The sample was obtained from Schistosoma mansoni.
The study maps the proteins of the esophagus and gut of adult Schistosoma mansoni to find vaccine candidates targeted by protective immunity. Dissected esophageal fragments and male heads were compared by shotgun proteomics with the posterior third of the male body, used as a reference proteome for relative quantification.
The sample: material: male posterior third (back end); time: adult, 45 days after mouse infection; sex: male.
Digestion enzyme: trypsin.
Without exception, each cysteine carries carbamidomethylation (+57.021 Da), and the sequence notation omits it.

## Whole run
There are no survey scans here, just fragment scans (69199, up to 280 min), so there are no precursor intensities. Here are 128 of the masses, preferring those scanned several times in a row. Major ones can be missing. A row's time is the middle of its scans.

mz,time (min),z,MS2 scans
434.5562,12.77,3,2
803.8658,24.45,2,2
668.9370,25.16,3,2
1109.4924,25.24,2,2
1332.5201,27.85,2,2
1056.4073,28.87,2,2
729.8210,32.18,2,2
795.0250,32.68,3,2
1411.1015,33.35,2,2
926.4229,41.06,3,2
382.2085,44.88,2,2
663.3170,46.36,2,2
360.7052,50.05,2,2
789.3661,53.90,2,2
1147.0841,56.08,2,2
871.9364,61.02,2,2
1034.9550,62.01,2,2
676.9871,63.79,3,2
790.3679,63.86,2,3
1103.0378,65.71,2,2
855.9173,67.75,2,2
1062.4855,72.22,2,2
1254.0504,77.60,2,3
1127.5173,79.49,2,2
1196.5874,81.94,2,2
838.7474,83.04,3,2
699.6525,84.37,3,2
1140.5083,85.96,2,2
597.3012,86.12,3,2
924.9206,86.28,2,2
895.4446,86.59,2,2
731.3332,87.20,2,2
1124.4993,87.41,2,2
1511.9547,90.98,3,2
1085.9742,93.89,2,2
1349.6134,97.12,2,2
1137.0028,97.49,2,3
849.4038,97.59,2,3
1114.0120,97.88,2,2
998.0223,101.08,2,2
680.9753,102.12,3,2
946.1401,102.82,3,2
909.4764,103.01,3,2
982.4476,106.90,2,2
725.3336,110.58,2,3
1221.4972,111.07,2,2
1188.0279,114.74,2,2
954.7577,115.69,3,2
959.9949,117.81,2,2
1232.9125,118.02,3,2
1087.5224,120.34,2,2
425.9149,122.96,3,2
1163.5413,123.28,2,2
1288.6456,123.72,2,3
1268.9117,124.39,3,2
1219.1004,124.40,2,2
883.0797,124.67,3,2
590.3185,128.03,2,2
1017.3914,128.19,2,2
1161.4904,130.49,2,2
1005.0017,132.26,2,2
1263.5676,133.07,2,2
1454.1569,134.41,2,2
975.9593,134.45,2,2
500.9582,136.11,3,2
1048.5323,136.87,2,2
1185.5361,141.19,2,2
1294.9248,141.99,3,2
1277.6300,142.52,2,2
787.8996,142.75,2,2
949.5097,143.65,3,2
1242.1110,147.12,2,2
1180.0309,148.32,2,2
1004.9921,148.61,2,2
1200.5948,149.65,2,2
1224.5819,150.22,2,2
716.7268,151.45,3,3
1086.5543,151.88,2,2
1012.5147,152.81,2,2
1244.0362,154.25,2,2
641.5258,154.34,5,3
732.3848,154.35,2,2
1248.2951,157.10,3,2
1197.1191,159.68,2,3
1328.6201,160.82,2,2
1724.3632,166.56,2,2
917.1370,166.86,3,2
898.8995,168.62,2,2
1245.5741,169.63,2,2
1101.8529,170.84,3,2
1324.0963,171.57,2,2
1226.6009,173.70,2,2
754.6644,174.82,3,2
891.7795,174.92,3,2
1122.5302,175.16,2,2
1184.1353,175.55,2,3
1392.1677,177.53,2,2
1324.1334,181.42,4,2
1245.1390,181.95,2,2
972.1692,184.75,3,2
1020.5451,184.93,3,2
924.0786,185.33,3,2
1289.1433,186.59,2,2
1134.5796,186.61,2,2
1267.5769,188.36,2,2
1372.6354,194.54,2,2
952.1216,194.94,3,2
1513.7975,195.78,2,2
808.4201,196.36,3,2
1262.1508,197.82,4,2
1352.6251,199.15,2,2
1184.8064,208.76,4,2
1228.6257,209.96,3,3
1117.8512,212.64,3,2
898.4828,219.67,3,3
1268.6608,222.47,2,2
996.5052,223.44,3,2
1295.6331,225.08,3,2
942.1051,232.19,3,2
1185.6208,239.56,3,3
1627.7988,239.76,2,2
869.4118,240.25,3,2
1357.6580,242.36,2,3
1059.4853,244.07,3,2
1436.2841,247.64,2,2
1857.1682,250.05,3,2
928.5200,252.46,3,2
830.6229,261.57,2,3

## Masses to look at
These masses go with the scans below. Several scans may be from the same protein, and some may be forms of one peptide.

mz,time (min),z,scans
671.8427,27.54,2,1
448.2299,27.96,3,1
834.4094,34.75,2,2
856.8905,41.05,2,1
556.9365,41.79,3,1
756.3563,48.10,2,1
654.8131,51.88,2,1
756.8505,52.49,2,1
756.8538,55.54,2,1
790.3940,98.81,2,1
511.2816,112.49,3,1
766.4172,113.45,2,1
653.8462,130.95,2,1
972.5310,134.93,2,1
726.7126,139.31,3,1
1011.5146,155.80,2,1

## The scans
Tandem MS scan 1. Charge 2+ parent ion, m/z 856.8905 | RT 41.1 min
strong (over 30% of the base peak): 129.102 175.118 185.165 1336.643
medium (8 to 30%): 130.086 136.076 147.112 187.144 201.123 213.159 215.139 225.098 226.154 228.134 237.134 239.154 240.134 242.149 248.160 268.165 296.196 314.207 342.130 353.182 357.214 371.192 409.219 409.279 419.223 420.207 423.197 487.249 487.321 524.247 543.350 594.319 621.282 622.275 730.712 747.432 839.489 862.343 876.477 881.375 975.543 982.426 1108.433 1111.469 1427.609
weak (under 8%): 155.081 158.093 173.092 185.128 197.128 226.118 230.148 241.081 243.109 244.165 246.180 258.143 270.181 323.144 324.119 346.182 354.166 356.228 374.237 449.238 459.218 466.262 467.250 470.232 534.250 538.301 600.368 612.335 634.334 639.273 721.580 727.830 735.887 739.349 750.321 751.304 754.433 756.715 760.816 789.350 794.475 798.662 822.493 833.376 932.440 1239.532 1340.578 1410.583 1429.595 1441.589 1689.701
Match: ATISTQETNQN(deam)DYAR
Posterior probability: 95%
Source protein: DUF3800 domain-containing protein (G4LX23)
Annotation: 175.118 -> y1; 409.219 -> y3; 524.247 -> y4; 639.273 -> y5; 881.375 -> y7; 982.426 -> y8; 1111.469 -> y9; 1239.532 -> y10; 1340.578 -> y11; 1427.609 -> y12; 173.092 -> b2; 158.093 -> y1-NH3; 1410.583 -> y12-NH3; 155.081 -> b2-H2O; 268.165 -> b3-H2O; 136.076 -> Y immonium

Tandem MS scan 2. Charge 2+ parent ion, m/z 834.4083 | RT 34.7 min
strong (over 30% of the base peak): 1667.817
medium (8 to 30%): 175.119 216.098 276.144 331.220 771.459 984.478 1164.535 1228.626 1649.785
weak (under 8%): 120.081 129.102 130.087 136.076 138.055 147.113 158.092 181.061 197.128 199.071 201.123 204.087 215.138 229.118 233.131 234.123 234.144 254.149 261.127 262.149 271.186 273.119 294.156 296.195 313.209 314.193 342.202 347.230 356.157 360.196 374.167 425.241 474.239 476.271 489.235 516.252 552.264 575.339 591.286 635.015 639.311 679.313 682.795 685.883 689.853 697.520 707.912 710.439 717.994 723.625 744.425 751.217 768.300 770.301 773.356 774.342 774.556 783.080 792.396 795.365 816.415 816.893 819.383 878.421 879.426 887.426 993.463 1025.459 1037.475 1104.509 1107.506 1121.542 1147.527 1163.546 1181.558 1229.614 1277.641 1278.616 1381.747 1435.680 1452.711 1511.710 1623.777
Match: SQGTLGNNSIYSDRR
Posterior probability: 90%
Source protein: DUF3800 domain-containing protein (G4LX23)
Annotation: 175.119 -> y1; 331.220 -> y2; 1181.558 -> y10; 591.286 -> y10++; 1452.711 -> y13; 216.098 -> b2; 273.119 -> b3; 374.167 -> b4; 158.092 -> y1-NH3; 313.209 -> y2-H2O; 314.193 -> y2-NH3; 516.252 -> y4-NH3; 679.313 -> y5-NH3; 792.396 -> y6-NH3; 879.426 -> y7-NH3; 1107.506 -> y9-NH3; 1163.546 -> y10-H2O; 1164.535 -> y10-NH3; 639.311 -> y11-NH3++; 1435.680 -> y13-NH3; 199.071 -> b2-NH3; 356.157 -> b4-H2O; 1667.817 -> p; 136.076 -> Y immonium

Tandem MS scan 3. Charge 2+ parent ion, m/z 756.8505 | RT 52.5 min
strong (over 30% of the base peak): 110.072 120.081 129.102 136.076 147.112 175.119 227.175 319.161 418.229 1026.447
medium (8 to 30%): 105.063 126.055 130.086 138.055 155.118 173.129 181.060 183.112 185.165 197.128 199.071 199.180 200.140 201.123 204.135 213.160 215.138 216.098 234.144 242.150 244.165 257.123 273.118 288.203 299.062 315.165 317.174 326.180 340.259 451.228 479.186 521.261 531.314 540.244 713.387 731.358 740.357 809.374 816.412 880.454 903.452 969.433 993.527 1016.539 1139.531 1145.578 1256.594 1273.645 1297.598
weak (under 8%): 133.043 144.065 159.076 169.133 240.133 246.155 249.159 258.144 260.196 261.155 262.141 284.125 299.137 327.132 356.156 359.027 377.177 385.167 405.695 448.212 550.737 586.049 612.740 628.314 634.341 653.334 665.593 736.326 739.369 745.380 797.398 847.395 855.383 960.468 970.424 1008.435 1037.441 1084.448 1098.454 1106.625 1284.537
Relative to scan 2, this peptide measures about 155.12 Da lighter. Recurring here: scan 2's b2, b3 and y1. Moved by the same mass: scan 2's y10 to 1026.447 (y9 here), y13 to 1297.598 (y12 here).
Match: SQGTLGNN(deam)SIYSDR
Posterior probability: 90%
Competing matches: SQGTLGN(deam)NSIYSDR, 5%
The doubt is over which residue is modified.
Source protein: DUF3800 domain-containing protein (G4LX23)
Annotation under the best match: 175.119 -> y1; 377.177 -> y3; 540.244 -> y4; 740.357 -> y6; 855.383 -> y7; 969.433 -> y8; 1026.447 -> y9; 1139.531 -> y10; 1297.598 -> y12; 216.098 -> b2; 273.118 -> b3; 1008.435 -> y9-H2O; 199.071 -> b2-NH3; 356.156 -> b4-H2O; 136.076 -> Y immonium

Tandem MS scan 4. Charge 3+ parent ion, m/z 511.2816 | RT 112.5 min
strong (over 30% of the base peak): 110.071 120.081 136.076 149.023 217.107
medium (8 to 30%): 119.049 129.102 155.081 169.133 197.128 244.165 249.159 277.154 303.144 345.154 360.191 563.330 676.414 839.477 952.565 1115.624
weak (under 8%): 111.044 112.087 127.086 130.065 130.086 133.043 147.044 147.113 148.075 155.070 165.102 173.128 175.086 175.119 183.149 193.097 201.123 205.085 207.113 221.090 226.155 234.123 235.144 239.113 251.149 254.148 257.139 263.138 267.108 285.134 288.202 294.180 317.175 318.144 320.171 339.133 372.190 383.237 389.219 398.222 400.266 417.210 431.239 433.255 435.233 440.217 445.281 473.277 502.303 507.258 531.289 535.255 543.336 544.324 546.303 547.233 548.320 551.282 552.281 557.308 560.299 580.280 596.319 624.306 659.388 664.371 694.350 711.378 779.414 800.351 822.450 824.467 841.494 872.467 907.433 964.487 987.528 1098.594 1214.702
Match: YGPVYLYLYRPK
Posterior probability: 99%
Source protein: DUF3800 domain-containing protein (G4LX23)
Annotation: 147.113 -> y1; 244.165 -> y2; 400.266 -> y3; 563.330 -> y4; 676.414 -> y5; 839.477 -> y6; 952.565 -> y7; 1115.624 -> y8; 1214.702 -> y9; 221.090 -> b2; 318.144 -> b3; 417.210 -> b4; 580.280 -> b5; 129.102 -> y1-H2O; 130.086 -> y1-NH3; 226.155 -> y2-H2O; 383.237 -> y3-NH3; 546.303 -> y4-NH3; 659.388 -> y5-NH3; 822.450 -> y6-NH3; 1098.594 -> y8-NH3; 193.097 -> a2; 389.219 -> a4; 552.281 -> a5; 254.148 -> GPV internal; 360.191 -> PVY internal; 433.255 -> LYR internal; 440.217 -> YLY internal; 473.277 -> PVYL internal; 596.319 -> YLYR internal; 112.087 -> R-NH3 immonium; 136.076 -> Y immonium

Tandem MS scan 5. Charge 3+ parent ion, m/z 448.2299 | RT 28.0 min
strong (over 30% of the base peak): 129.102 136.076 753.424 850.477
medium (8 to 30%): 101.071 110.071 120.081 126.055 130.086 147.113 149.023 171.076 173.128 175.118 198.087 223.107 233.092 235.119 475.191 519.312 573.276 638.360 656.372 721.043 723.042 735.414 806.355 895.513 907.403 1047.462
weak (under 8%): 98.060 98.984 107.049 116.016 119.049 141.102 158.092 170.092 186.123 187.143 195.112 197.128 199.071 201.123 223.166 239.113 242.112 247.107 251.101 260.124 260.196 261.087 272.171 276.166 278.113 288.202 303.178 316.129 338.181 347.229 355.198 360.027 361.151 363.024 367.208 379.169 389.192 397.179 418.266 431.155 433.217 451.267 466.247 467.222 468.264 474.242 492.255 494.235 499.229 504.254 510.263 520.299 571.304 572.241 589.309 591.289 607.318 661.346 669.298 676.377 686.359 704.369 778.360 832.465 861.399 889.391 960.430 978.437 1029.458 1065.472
Match: QSYNPPHTASIK
Posterior probability: 99%
Source protein: DUF3800 domain-containing protein (G4LX23)
Annotation: 147.113 -> y1; 260.196 -> y2; 347.229 -> y3; 418.266 -> y4; 519.312 -> y5; 656.372 -> y6; 753.424 -> y7; 850.477 -> y8; 129.102 -> y1-H2O; 130.086 -> y1-NH3; 201.123 -> y4-NH3++; 638.360 -> y6-H2O; 735.414 -> y7-H2O; 832.465 -> y8-H2O; 198.087 -> b2-H2O; 199.071 -> b2-NH3; 361.151 -> b3-H2O; 475.191 -> b4-H2O; 572.241 -> b5-H2O; 669.298 -> b6-H2O; 806.355 -> b7-H2O; 907.403 -> b8-H2O; 978.437 -> b9-H2O; 1065.472 -> b10-H2O; 101.071 -> a1; 195.112 -> PP internal; 223.107 -> SY-CO internal; 233.092 -> SY-H2O internal; 235.119 -> PH internal; 239.113 -> HT internal; 242.112 -> TAS-H2O internal; 251.101 -> SY internal; 260.124 -> TAS internal; 278.113 -> YN internal; 397.179 -> HTAS internal; 433.217 -> PPHT internal; 494.235 -> PHTAS internal; 504.254 -> PPHTA internal; 591.289 -> PPHTAS internal; 607.318 -> PHTASI internal; 110.071 -> H immonium; 136.076 -> Y immonium

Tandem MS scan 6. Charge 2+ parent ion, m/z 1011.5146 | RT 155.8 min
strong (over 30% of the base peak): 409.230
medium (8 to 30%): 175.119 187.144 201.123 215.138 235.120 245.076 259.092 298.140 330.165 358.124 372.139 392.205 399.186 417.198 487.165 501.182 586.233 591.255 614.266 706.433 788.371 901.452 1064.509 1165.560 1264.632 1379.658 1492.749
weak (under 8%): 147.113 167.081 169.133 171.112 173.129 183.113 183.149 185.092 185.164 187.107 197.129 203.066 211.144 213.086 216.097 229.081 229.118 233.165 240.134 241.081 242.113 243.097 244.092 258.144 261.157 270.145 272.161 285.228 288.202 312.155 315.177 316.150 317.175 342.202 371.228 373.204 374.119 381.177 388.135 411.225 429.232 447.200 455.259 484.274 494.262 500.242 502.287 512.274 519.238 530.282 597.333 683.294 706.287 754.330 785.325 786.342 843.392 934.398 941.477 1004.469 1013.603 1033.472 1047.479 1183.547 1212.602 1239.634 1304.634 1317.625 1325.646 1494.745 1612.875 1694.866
Match: TIDSLLDVTYLTYDPHR
Posterior probability: 99%
Source protein: DUF3800 domain-containing protein (G4LX23)
Annotation: 175.119 -> y1; 409.230 -> y3; 788.371 -> y6; 901.452 -> y7; 1064.509 -> y8; 1165.560 -> y9; 1264.632 -> y10; 1379.658 -> y11; 1492.749 -> y12; 215.138 -> b2; 330.165 -> b3; 417.198 -> b4; 530.282 -> b5; 392.205 -> y3-NH3; 1047.479 -> y8-NH3; 197.129 -> b2-H2O; 312.155 -> b3-H2O; 399.186 -> b4-H2O; 512.274 -> b5-H2O; 187.144 -> a2; 502.287 -> a5; 173.129 -> SL-CO internal; 183.113 -> SL-H2O internal; 185.092 -> DP-CO internal; 201.123 -> SL internal; 203.066 -> DS internal; 213.086 -> DP internal; 229.118 -> ID internal; 235.120 -> PH internal; 298.140 -> IDS-H2O internal; 316.150 -> IDS internal; 342.202 -> LLD internal; 429.232 -> IDSL internal

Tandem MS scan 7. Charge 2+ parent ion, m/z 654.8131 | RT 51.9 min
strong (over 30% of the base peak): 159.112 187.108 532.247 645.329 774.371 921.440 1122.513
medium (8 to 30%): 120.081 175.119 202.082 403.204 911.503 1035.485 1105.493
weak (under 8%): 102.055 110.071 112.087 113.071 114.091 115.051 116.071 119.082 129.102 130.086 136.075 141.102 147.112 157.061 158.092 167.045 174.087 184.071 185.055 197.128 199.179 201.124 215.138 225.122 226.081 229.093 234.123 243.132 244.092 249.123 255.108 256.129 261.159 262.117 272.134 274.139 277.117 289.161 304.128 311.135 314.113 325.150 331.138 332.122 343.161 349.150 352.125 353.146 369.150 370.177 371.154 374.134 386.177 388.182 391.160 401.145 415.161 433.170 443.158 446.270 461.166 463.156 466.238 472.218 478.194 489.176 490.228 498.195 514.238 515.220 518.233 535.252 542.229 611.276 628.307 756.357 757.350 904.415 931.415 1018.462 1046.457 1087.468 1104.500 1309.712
Match: SVSNFEIENNR
Posterior probability: 99%
Source protein: DUF3800 domain-containing protein (G4LX23)
Annotation: 175.119 -> y1; 289.161 -> y2; 403.204 -> y3; 532.247 -> y4; 645.329 -> y5; 774.371 -> y6; 921.440 -> y7; 1035.485 -> y8; 1122.513 -> y9; 187.108 -> b2; 274.139 -> b3; 388.182 -> b4; 535.252 -> b5; 158.092 -> y1-NH3; 272.134 -> y2-NH3; 386.177 -> y3-NH3; 514.238 -> y4-H2O; 515.220 -> y4-NH3; 628.307 -> y5-NH3; 756.357 -> y6-H2O; 757.350 -> y6-NH3; 904.415 -> y7-NH3; 1018.462 -> y8-NH3; 1104.500 -> y9-H2O; 1105.493 -> y9-NH3; 256.129 -> b3-H2O; 371.154 -> b4-NH3; 159.112 -> a2; 174.087 -> SN-CO internal; 184.071 -> SN-H2O internal; 202.082 -> SN internal; 215.138 -> EI-CO internal; 225.122 -> EI-H2O internal; 226.081 -> EN-H2O internal; 229.093 -> NN internal; 234.123 -> NF-CO internal; 243.132 -> EI internal; 244.092 -> EN internal; 249.123 -> FE-CO internal; 262.117 -> NF internal; 277.117 -> FE internal; 331.138 -> SNF-H2O internal; 349.150 -> SNF internal; 391.160 -> NFE internal; 478.194 -> SNFE internal; 102.055 -> E immonium; 112.087 -> R-NH3 immonium; 120.081 -> F immonium

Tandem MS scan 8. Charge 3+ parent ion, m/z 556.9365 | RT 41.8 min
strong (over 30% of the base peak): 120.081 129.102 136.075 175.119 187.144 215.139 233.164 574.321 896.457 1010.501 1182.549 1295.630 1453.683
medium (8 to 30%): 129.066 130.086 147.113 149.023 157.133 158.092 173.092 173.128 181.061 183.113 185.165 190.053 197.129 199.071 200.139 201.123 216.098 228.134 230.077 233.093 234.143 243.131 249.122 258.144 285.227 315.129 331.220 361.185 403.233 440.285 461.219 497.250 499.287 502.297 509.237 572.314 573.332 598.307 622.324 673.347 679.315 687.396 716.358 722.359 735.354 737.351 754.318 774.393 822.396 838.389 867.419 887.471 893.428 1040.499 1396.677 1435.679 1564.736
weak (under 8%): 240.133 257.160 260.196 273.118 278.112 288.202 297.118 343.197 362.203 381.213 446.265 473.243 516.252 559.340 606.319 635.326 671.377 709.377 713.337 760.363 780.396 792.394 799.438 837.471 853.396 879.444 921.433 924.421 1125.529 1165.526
Relative to scan 2, this peptide measures about 0.99 Da heavier. Shared peaks include scan 2's b2, b3, y1 and y2. Moved by the same mass: scan 2's y10 to 1182.549.
Match: SQGTLGN(deam)NSIYSDRR
Posterior probability: 70%
Competing matches: SQGTLGNN(deam)SIYSDRR, 30%
The doubt is over which residue is modified.
Source protein: DUF3800 domain-containing protein (G4LX23)
Annotation under the best match: 175.119 -> y1; 331.220 -> y2; 896.457 -> y7; 1010.501 -> y8; 1125.529 -> y9; 1182.549 -> y10; 1295.630 -> y11; 1396.677 -> y12; 216.098 -> b2; 273.118 -> b3; 158.092 -> y1-NH3; 516.252 -> y4-NH3; 679.315 -> y5-NH3; 792.394 -> y6-NH3; 1165.526 -> y10-NH3; 1435.679 -> y13-H2O; 1564.736 -> y14-NH3; 199.071 -> b2-NH3; 136.075 -> Y immonium

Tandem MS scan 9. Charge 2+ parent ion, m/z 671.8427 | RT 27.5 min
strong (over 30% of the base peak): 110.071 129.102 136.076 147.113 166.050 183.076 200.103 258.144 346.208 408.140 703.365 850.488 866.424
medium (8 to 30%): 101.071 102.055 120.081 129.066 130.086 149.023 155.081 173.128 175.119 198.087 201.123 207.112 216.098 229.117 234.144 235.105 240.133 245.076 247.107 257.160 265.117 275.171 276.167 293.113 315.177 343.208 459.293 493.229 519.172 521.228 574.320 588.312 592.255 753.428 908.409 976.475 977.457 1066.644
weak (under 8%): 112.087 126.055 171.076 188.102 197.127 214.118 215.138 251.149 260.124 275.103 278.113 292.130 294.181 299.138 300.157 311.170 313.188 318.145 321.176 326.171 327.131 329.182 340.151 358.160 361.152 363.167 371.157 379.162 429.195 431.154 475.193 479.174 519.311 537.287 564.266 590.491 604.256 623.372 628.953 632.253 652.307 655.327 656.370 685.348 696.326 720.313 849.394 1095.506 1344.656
Same neutral mass as scan 5, in a different charge state and at about the same time. The peaks in common include scan 5's y1, y5, y6, y7 and y8.
Match: QSYNPPHTASIK
Posterior probability: 99%
Source protein: DUF3800 domain-containing protein (G4LX23)
Annotation: 147.113 -> y1; 519.311 -> y5; 656.370 -> y6; 753.428 -> y7; 850.488 -> y8; 216.098 -> b2; 379.162 -> b3; 129.102 -> y1-H2O; 130.086 -> y1-NH3; 198.087 -> b2-H2O; 361.152 -> b3-H2O; 475.193 -> b4-H2O; 101.071 -> a1; 188.102 -> a2; 110.071 -> H immonium; 136.076 -> Y immonium

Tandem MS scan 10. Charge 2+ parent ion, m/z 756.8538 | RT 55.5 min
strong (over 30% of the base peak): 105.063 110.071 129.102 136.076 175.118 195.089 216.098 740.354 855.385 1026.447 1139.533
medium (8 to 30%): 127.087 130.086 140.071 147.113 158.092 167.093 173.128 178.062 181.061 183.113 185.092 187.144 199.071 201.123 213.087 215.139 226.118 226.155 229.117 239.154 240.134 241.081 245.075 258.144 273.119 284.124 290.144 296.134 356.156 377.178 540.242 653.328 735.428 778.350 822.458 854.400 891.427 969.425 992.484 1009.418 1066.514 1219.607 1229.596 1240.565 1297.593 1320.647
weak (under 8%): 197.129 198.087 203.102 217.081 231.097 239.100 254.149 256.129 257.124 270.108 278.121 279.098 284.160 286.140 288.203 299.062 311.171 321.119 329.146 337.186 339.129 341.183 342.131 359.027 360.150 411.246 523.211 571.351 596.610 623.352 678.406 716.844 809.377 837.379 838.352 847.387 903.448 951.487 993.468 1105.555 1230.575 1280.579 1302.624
The same precursor as scan 3, but 3 min later. Shared peaks include scan 3's y3, y4, y6, y7, y8, y9, y10 and y12.
Match: SQGTLGNN(deam)SIYSDR
Posterior probability: 80%
Competing matches: SQGTLGN(deam)NSIYSDR, 15%
The doubt is over which residue is modified.
Source protein: DUF3800 domain-containing protein (G4LX23)
Annotation under the best match: 175.118 -> y1; 290.144 -> y2; 377.178 -> y3; 540.242 -> y4; 653.328 -> y5; 740.354 -> y6; 855.385 -> y7; 969.425 -> y8; 1026.447 -> y9; 1139.533 -> y10; 1240.565 -> y11; 1297.593 -> y12; 216.098 -> b2; 273.119 -> b3; 158.092 -> y1-NH3; 360.150 -> y3-NH3; 523.211 -> y4-NH3; 837.379 -> y7-H2O; 838.352 -> y7-NH3; 1009.418 -> y9-NH3; 1280.579 -> y12-NH3; 198.087 -> b2-H2O; 199.071 -> b2-NH3; 356.156 -> b4-H2O; 173.128 -> SI-CO internal; 183.113 -> SI-H2O internal; 187.144 -> TL-CO internal; 197.129 -> TL-H2O internal; 201.123 -> SI internal; 215.139 -> TL internal; 136.076 -> Y immonium

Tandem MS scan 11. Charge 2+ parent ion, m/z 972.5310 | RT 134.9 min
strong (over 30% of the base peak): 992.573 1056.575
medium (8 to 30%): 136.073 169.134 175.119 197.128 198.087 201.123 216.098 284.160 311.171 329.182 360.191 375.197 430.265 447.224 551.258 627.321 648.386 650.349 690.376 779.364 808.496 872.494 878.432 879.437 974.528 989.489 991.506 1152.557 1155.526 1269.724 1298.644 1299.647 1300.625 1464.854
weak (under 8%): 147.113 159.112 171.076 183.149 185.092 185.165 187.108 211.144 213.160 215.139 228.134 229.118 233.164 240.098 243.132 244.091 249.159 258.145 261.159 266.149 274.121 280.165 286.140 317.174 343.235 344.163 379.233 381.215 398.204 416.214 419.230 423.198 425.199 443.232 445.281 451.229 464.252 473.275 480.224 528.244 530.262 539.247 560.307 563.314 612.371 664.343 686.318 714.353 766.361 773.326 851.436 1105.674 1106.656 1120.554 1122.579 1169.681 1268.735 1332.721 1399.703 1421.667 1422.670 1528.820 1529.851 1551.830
Match: NTISPVYIPSPVM(ox)VSPVK
Posterior probability: 99%
Source protein: DUF3800 domain-containing protein (G4LX23)
Annotation: 147.113 -> y1; 343.235 -> y3; 430.265 -> y4; 872.494 -> y8; 1056.575 -> y10; 1332.721 -> y12; 216.098 -> b2; 329.182 -> b3; 416.214 -> b4; 612.371 -> y6-CH4SO; 808.496 -> y8-CH4SO; 992.573 -> y10-CH4SO; 1464.854 -> y14-CH4SO; 198.087 -> b2-H2O; 311.171 -> b3-H2O; 398.204 -> b4-H2O; 266.149 -> SPV-H2O internal; 284.160 -> SPV internal; 344.163 -> PVM(ox) internal; 360.191 -> PVY internal; 381.215 -> PSPV internal; 443.232 -> PVM(ox)V internal; 447.224 -> SPVY internal; 473.275 -> PVYI internal; 528.244 -> PSPVM(ox) internal; 530.262 -> PVM(ox)VS internal; 627.321 -> PSPVM(ox)V internal

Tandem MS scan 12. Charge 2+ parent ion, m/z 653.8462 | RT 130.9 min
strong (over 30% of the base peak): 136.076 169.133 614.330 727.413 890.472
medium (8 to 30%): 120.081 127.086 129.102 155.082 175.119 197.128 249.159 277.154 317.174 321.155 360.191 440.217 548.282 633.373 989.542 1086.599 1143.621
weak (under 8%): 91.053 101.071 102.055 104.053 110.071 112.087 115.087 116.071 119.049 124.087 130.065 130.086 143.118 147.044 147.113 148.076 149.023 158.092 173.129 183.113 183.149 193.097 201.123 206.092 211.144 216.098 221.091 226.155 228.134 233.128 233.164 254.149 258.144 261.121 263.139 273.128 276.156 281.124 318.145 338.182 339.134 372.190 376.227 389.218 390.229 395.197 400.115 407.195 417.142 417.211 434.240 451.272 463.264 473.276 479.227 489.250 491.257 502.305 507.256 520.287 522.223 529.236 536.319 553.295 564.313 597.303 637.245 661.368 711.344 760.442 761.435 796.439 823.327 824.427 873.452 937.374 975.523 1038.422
Relative to scan 4, the neutral mass is about 225.15 Da lighter. The peaks in common include that scan's b2, b3 and b4. Shifted by that mass: scan 4's y3 to 175.119 (y1 here), y4 to 338.182 (y2 here), y6 to 614.330 (y4 here), y7 to 727.413 (y5 here), y8 to 890.472 (y6 here).
Match: YGPVYLYLYR
Posterior probability: 99%
Source protein: DUF3800 domain-containing protein (G4LX23)
Annotation: 175.119 -> y1; 338.182 -> y2; 614.330 -> y4; 727.413 -> y5; 890.472 -> y6; 989.542 -> y7; 1086.599 -> y8; 1143.621 -> y9; 221.091 -> b2; 318.145 -> b3; 417.211 -> b4; 158.092 -> y1-NH3; 321.155 -> y2-NH3; 434.240 -> y3-NH3; 597.303 -> y4-NH3; 873.452 -> y6-NH3; 193.097 -> a2; 389.218 -> a4; 127.086 -> GP-CO internal; 155.082 -> GP internal; 169.133 -> PV-CO internal; 197.128 -> PV internal; 249.159 -> YL-CO internal; 254.149 -> GPV internal; 263.139 -> VY internal; 277.154 -> YL internal; 360.191 -> PVY internal; 440.217 -> YLY internal; 473.276 -> PVYL internal; 112.087 -> R-NH3 immonium; 136.076 -> Y immonium

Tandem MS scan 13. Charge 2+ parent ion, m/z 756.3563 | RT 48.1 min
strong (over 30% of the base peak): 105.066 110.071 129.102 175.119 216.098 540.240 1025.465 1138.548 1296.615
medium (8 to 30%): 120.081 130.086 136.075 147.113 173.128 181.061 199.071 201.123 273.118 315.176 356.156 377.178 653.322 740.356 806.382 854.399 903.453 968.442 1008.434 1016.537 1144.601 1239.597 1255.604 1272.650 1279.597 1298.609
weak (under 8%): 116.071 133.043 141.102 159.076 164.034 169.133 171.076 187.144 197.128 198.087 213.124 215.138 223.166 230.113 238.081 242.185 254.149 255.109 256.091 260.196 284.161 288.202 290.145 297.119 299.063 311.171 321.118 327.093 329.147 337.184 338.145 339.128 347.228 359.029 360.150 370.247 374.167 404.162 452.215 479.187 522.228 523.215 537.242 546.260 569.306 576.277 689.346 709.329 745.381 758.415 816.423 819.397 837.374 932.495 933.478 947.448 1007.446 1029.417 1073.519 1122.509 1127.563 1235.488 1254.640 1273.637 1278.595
Relative to scan 3, this peptide measures about 0.99 Da lighter. Shared peaks include that scan's b2, b3, y1, y3, y4 and y6. Moved by the same mass: scan 3's y7 to 854.399, y8 to 968.442, y9 to 1025.465, y10 to 1138.548, y12 to 1296.615.
Match: SQGTLGNNSIYSDR
Posterior probability: 99%
Source protein: DUF3800 domain-containing protein (G4LX23)
Annotation: 175.119 -> y1; 290.145 -> y2; 377.178 -> y3; 540.240 -> y4; 653.322 -> y5; 740.356 -> y6; 854.399 -> y7; 968.442 -> y8; 1025.465 -> y9; 1138.548 -> y10; 1239.597 -> y11; 1296.615 -> y12; 216.098 -> b2; 273.118 -> b3; 374.167 -> b4; 360.150 -> y3-NH3; 522.228 -> y4-H2O; 523.215 -> y4-NH3; 837.374 -> y7-NH3; 1007.446 -> y9-H2O; 1008.434 -> y9-NH3; 1278.595 -> y12-H2O; 1279.597 -> y12-NH3; 198.087 -> b2-H2O; 199.071 -> b2-NH3; 255.109 -> b3-H2O; 256.091 -> b3-NH3; 356.156 -> b4-H2O; 159.076 -> GT internal; 173.128 -> SI-CO internal; 187.144 -> TL-CO internal; 197.128 -> TL-H2O internal; 201.123 -> SI internal; 215.138 -> TL internal; 136.075 -> Y immonium

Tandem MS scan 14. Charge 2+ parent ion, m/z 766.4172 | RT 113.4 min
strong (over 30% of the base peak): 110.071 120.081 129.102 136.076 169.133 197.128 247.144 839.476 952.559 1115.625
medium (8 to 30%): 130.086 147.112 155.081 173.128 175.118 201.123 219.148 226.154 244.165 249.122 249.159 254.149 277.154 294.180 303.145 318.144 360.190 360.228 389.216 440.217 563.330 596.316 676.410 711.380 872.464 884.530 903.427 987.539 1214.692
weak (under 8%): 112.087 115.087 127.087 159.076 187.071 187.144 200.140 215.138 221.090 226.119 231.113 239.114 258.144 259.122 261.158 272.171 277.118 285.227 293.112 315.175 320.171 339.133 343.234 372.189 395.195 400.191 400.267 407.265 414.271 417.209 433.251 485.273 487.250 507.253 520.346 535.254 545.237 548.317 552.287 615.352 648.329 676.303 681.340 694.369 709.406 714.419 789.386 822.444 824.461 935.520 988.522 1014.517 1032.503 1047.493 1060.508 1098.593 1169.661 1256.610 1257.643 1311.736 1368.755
Same neutral mass as scan 4, in a different charge state. Shared peaks include scan 4's y2, y3, y4, y5, y6, y7, y8 and y9.
Match: YGPVYLYLYRPK
Posterior probability: 99%
Source protein: DUF3800 domain-containing protein (G4LX23)
Annotation: 147.112 -> y1; 244.165 -> y2; 400.267 -> y3; 563.330 -> y4; 676.410 -> y5; 839.476 -> y6; 952.559 -> y7; 1115.625 -> y8; 1214.692 -> y9; 1311.736 -> y10; 1368.755 -> y11; 221.090 -> b2; 318.144 -> b3; 417.209 -> b4; 129.102 -> y1-H2O; 130.086 -> y1-NH3; 226.154 -> y2-H2O; 822.444 -> y6-NH3; 935.520 -> y7-NH3; 1098.593 -> y8-NH3; 389.216 -> a4; 254.149 -> GPV internal; 360.190 -> PVY internal; 440.217 -> YLY internal; 596.316 -> YLYR internal; 112.087 -> R-NH3 immonium; 136.076 -> Y immonium

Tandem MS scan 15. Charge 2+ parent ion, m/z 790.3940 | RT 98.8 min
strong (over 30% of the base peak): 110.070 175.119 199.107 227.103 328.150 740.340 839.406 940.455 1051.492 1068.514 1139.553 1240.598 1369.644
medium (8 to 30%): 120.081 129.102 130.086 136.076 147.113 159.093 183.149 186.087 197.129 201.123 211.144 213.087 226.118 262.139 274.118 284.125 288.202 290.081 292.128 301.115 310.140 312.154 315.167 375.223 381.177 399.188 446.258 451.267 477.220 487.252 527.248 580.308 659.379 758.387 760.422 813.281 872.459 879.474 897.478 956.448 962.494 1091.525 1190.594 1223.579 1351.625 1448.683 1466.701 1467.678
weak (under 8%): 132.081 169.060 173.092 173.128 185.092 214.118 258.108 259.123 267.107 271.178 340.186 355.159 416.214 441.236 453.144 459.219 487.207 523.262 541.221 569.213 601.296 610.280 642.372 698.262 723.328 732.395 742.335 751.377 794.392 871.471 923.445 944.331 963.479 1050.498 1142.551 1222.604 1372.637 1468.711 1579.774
Match: IPETAQTVCEYIR
Posterior probability: 99%
Source protein: DUF3800 domain-containing protein (G4LX23)
Annotation: 175.119 -> y1; 288.202 -> y2; 451.267 -> y3; 580.308 -> y4; 740.340 -> y5; 839.406 -> y6; 940.455 -> y7; 1068.514 -> y8; 1139.553 -> y9; 1240.598 -> y10; 1369.644 -> y11; 1466.701 -> y12; 211.144 -> b2; 340.186 -> b3; 441.236 -> b4; 271.178 -> y2-NH3; 1050.498 -> y8-H2O; 1051.492 -> y8-NH3; 1223.579 -> y10-NH3; 1351.625 -> y11-H2O; 1448.683 -> y12-H2O; 183.149 -> a2; 1579.774 -> p; 173.092 -> TA internal; 173.128 -> TV-CO internal; 199.107 -> PE-CO internal; 201.123 -> TV internal; 227.103 -> PE internal; 290.081 -> CE internal; 310.140 -> PET-H2O internal; 328.150 -> PET internal; 399.188 -> PETA internal; 453.144 -> CEY internal; 527.248 -> PETAQ internal; 136.076 -> Y immonium

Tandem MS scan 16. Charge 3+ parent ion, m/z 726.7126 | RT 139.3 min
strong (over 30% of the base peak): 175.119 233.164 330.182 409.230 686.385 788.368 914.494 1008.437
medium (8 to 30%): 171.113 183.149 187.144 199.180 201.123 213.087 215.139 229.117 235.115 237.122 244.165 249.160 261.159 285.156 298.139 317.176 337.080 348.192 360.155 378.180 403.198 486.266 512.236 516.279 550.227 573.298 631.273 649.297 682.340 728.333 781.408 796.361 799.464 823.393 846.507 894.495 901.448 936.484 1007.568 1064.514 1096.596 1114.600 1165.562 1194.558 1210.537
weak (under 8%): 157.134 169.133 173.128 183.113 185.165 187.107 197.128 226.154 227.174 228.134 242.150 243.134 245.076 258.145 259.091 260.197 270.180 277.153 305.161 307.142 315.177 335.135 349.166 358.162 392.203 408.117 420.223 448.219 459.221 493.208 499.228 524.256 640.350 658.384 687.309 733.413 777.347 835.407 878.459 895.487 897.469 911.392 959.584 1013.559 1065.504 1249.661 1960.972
Compared with scan 6, the neutral mass is about 156.10 Da heavier. The peaks in common include scan 6's y1, y3, y6, y7, y8 and y9. Shifted by that mass: that scan's b3 to 486.266 (b4 here), b4 to 573.298 (b5 here), b5 to 686.385 (b6 here).
Match: RTIDSLLDVTYLTYDPHR
Posterior probability: 99%
Source protein: DUF3800 domain-containing protein (G4LX23)
Annotation: 175.119 -> y1; 409.230 -> y3; 524.256 -> y4; 788.368 -> y6; 901.448 -> y7; 1064.514 -> y8; 1165.562 -> y9; 486.266 -> b4; 573.298 -> b5; 686.385 -> b6; 799.464 -> b7; 914.494 -> b8; 1013.559 -> b9; 1114.600 -> b10; 392.203 -> y3-NH3; 897.469 -> b8-NH3; 1096.596 -> b10-H2O; 658.384 -> a6

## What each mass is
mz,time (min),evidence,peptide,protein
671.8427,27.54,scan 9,QSYNPPHTASIK,DUF3800 domain-containing protein (G4LX23)
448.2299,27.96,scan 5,QSYNPPHTASIK,DUF3800 domain-containing protein (G4LX23)
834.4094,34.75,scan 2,SQGTLGNNSIYSDRR,DUF3800 domain-containing protein (G4LX23)
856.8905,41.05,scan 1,ATISTQETNQN(deam)DYAR,DUF3800 domain-containing protein (G4LX23)
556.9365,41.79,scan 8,SQGTLGN(deam)NSIYSDRR (site uncertain),DUF3800 domain-containing protein (G4LX23)
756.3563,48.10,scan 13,SQGTLGNNSIYSDR,DUF3800 domain-containing protein (G4LX23)
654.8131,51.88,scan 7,SVSNFEIENNR,DUF3800 domain-containing protein (G4LX23)
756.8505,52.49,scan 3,SQGTLGNN(deam)SIYSDR (site uncertain),DUF3800 domain-containing protein (G4LX23)
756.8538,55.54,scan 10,SQGTLGNN(deam)SIYSDR (site uncertain),DUF3800 domain-containing protein (G4LX23)
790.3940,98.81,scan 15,IPETAQTVCEYIR,DUF3800 domain-containing protein (G4LX23)
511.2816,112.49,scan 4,YGPVYLYLYRPK,DUF3800 domain-containing protein (G4LX23)
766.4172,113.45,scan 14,YGPVYLYLYRPK,DUF3800 domain-containing protein (G4LX23)
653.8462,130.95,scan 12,YGPVYLYLYR,DUF3800 domain-containing protein (G4LX23)
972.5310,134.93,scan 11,NTISPVYIPSPVM(ox)VSPVK,DUF3800 domain-containing protein (G4LX23)
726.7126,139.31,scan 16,RTIDSLLDVTYLTYDPHR,DUF3800 domain-containing protein (G4LX23)
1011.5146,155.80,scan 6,TIDSLLDVTYLTYDPHR,DUF3800 domain-containing protein (G4LX23)

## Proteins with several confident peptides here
- Scans 1, 2, 3, 4, 5, 6, 7, 8, 9, 10, 11, 12, 13, 14, 15 and 16: 11 peptides of DUF3800 domain-containing protein (G4LX23). These scans cover residues 134-146, 175-230, 232-249 and 256-282 of its 300 residues.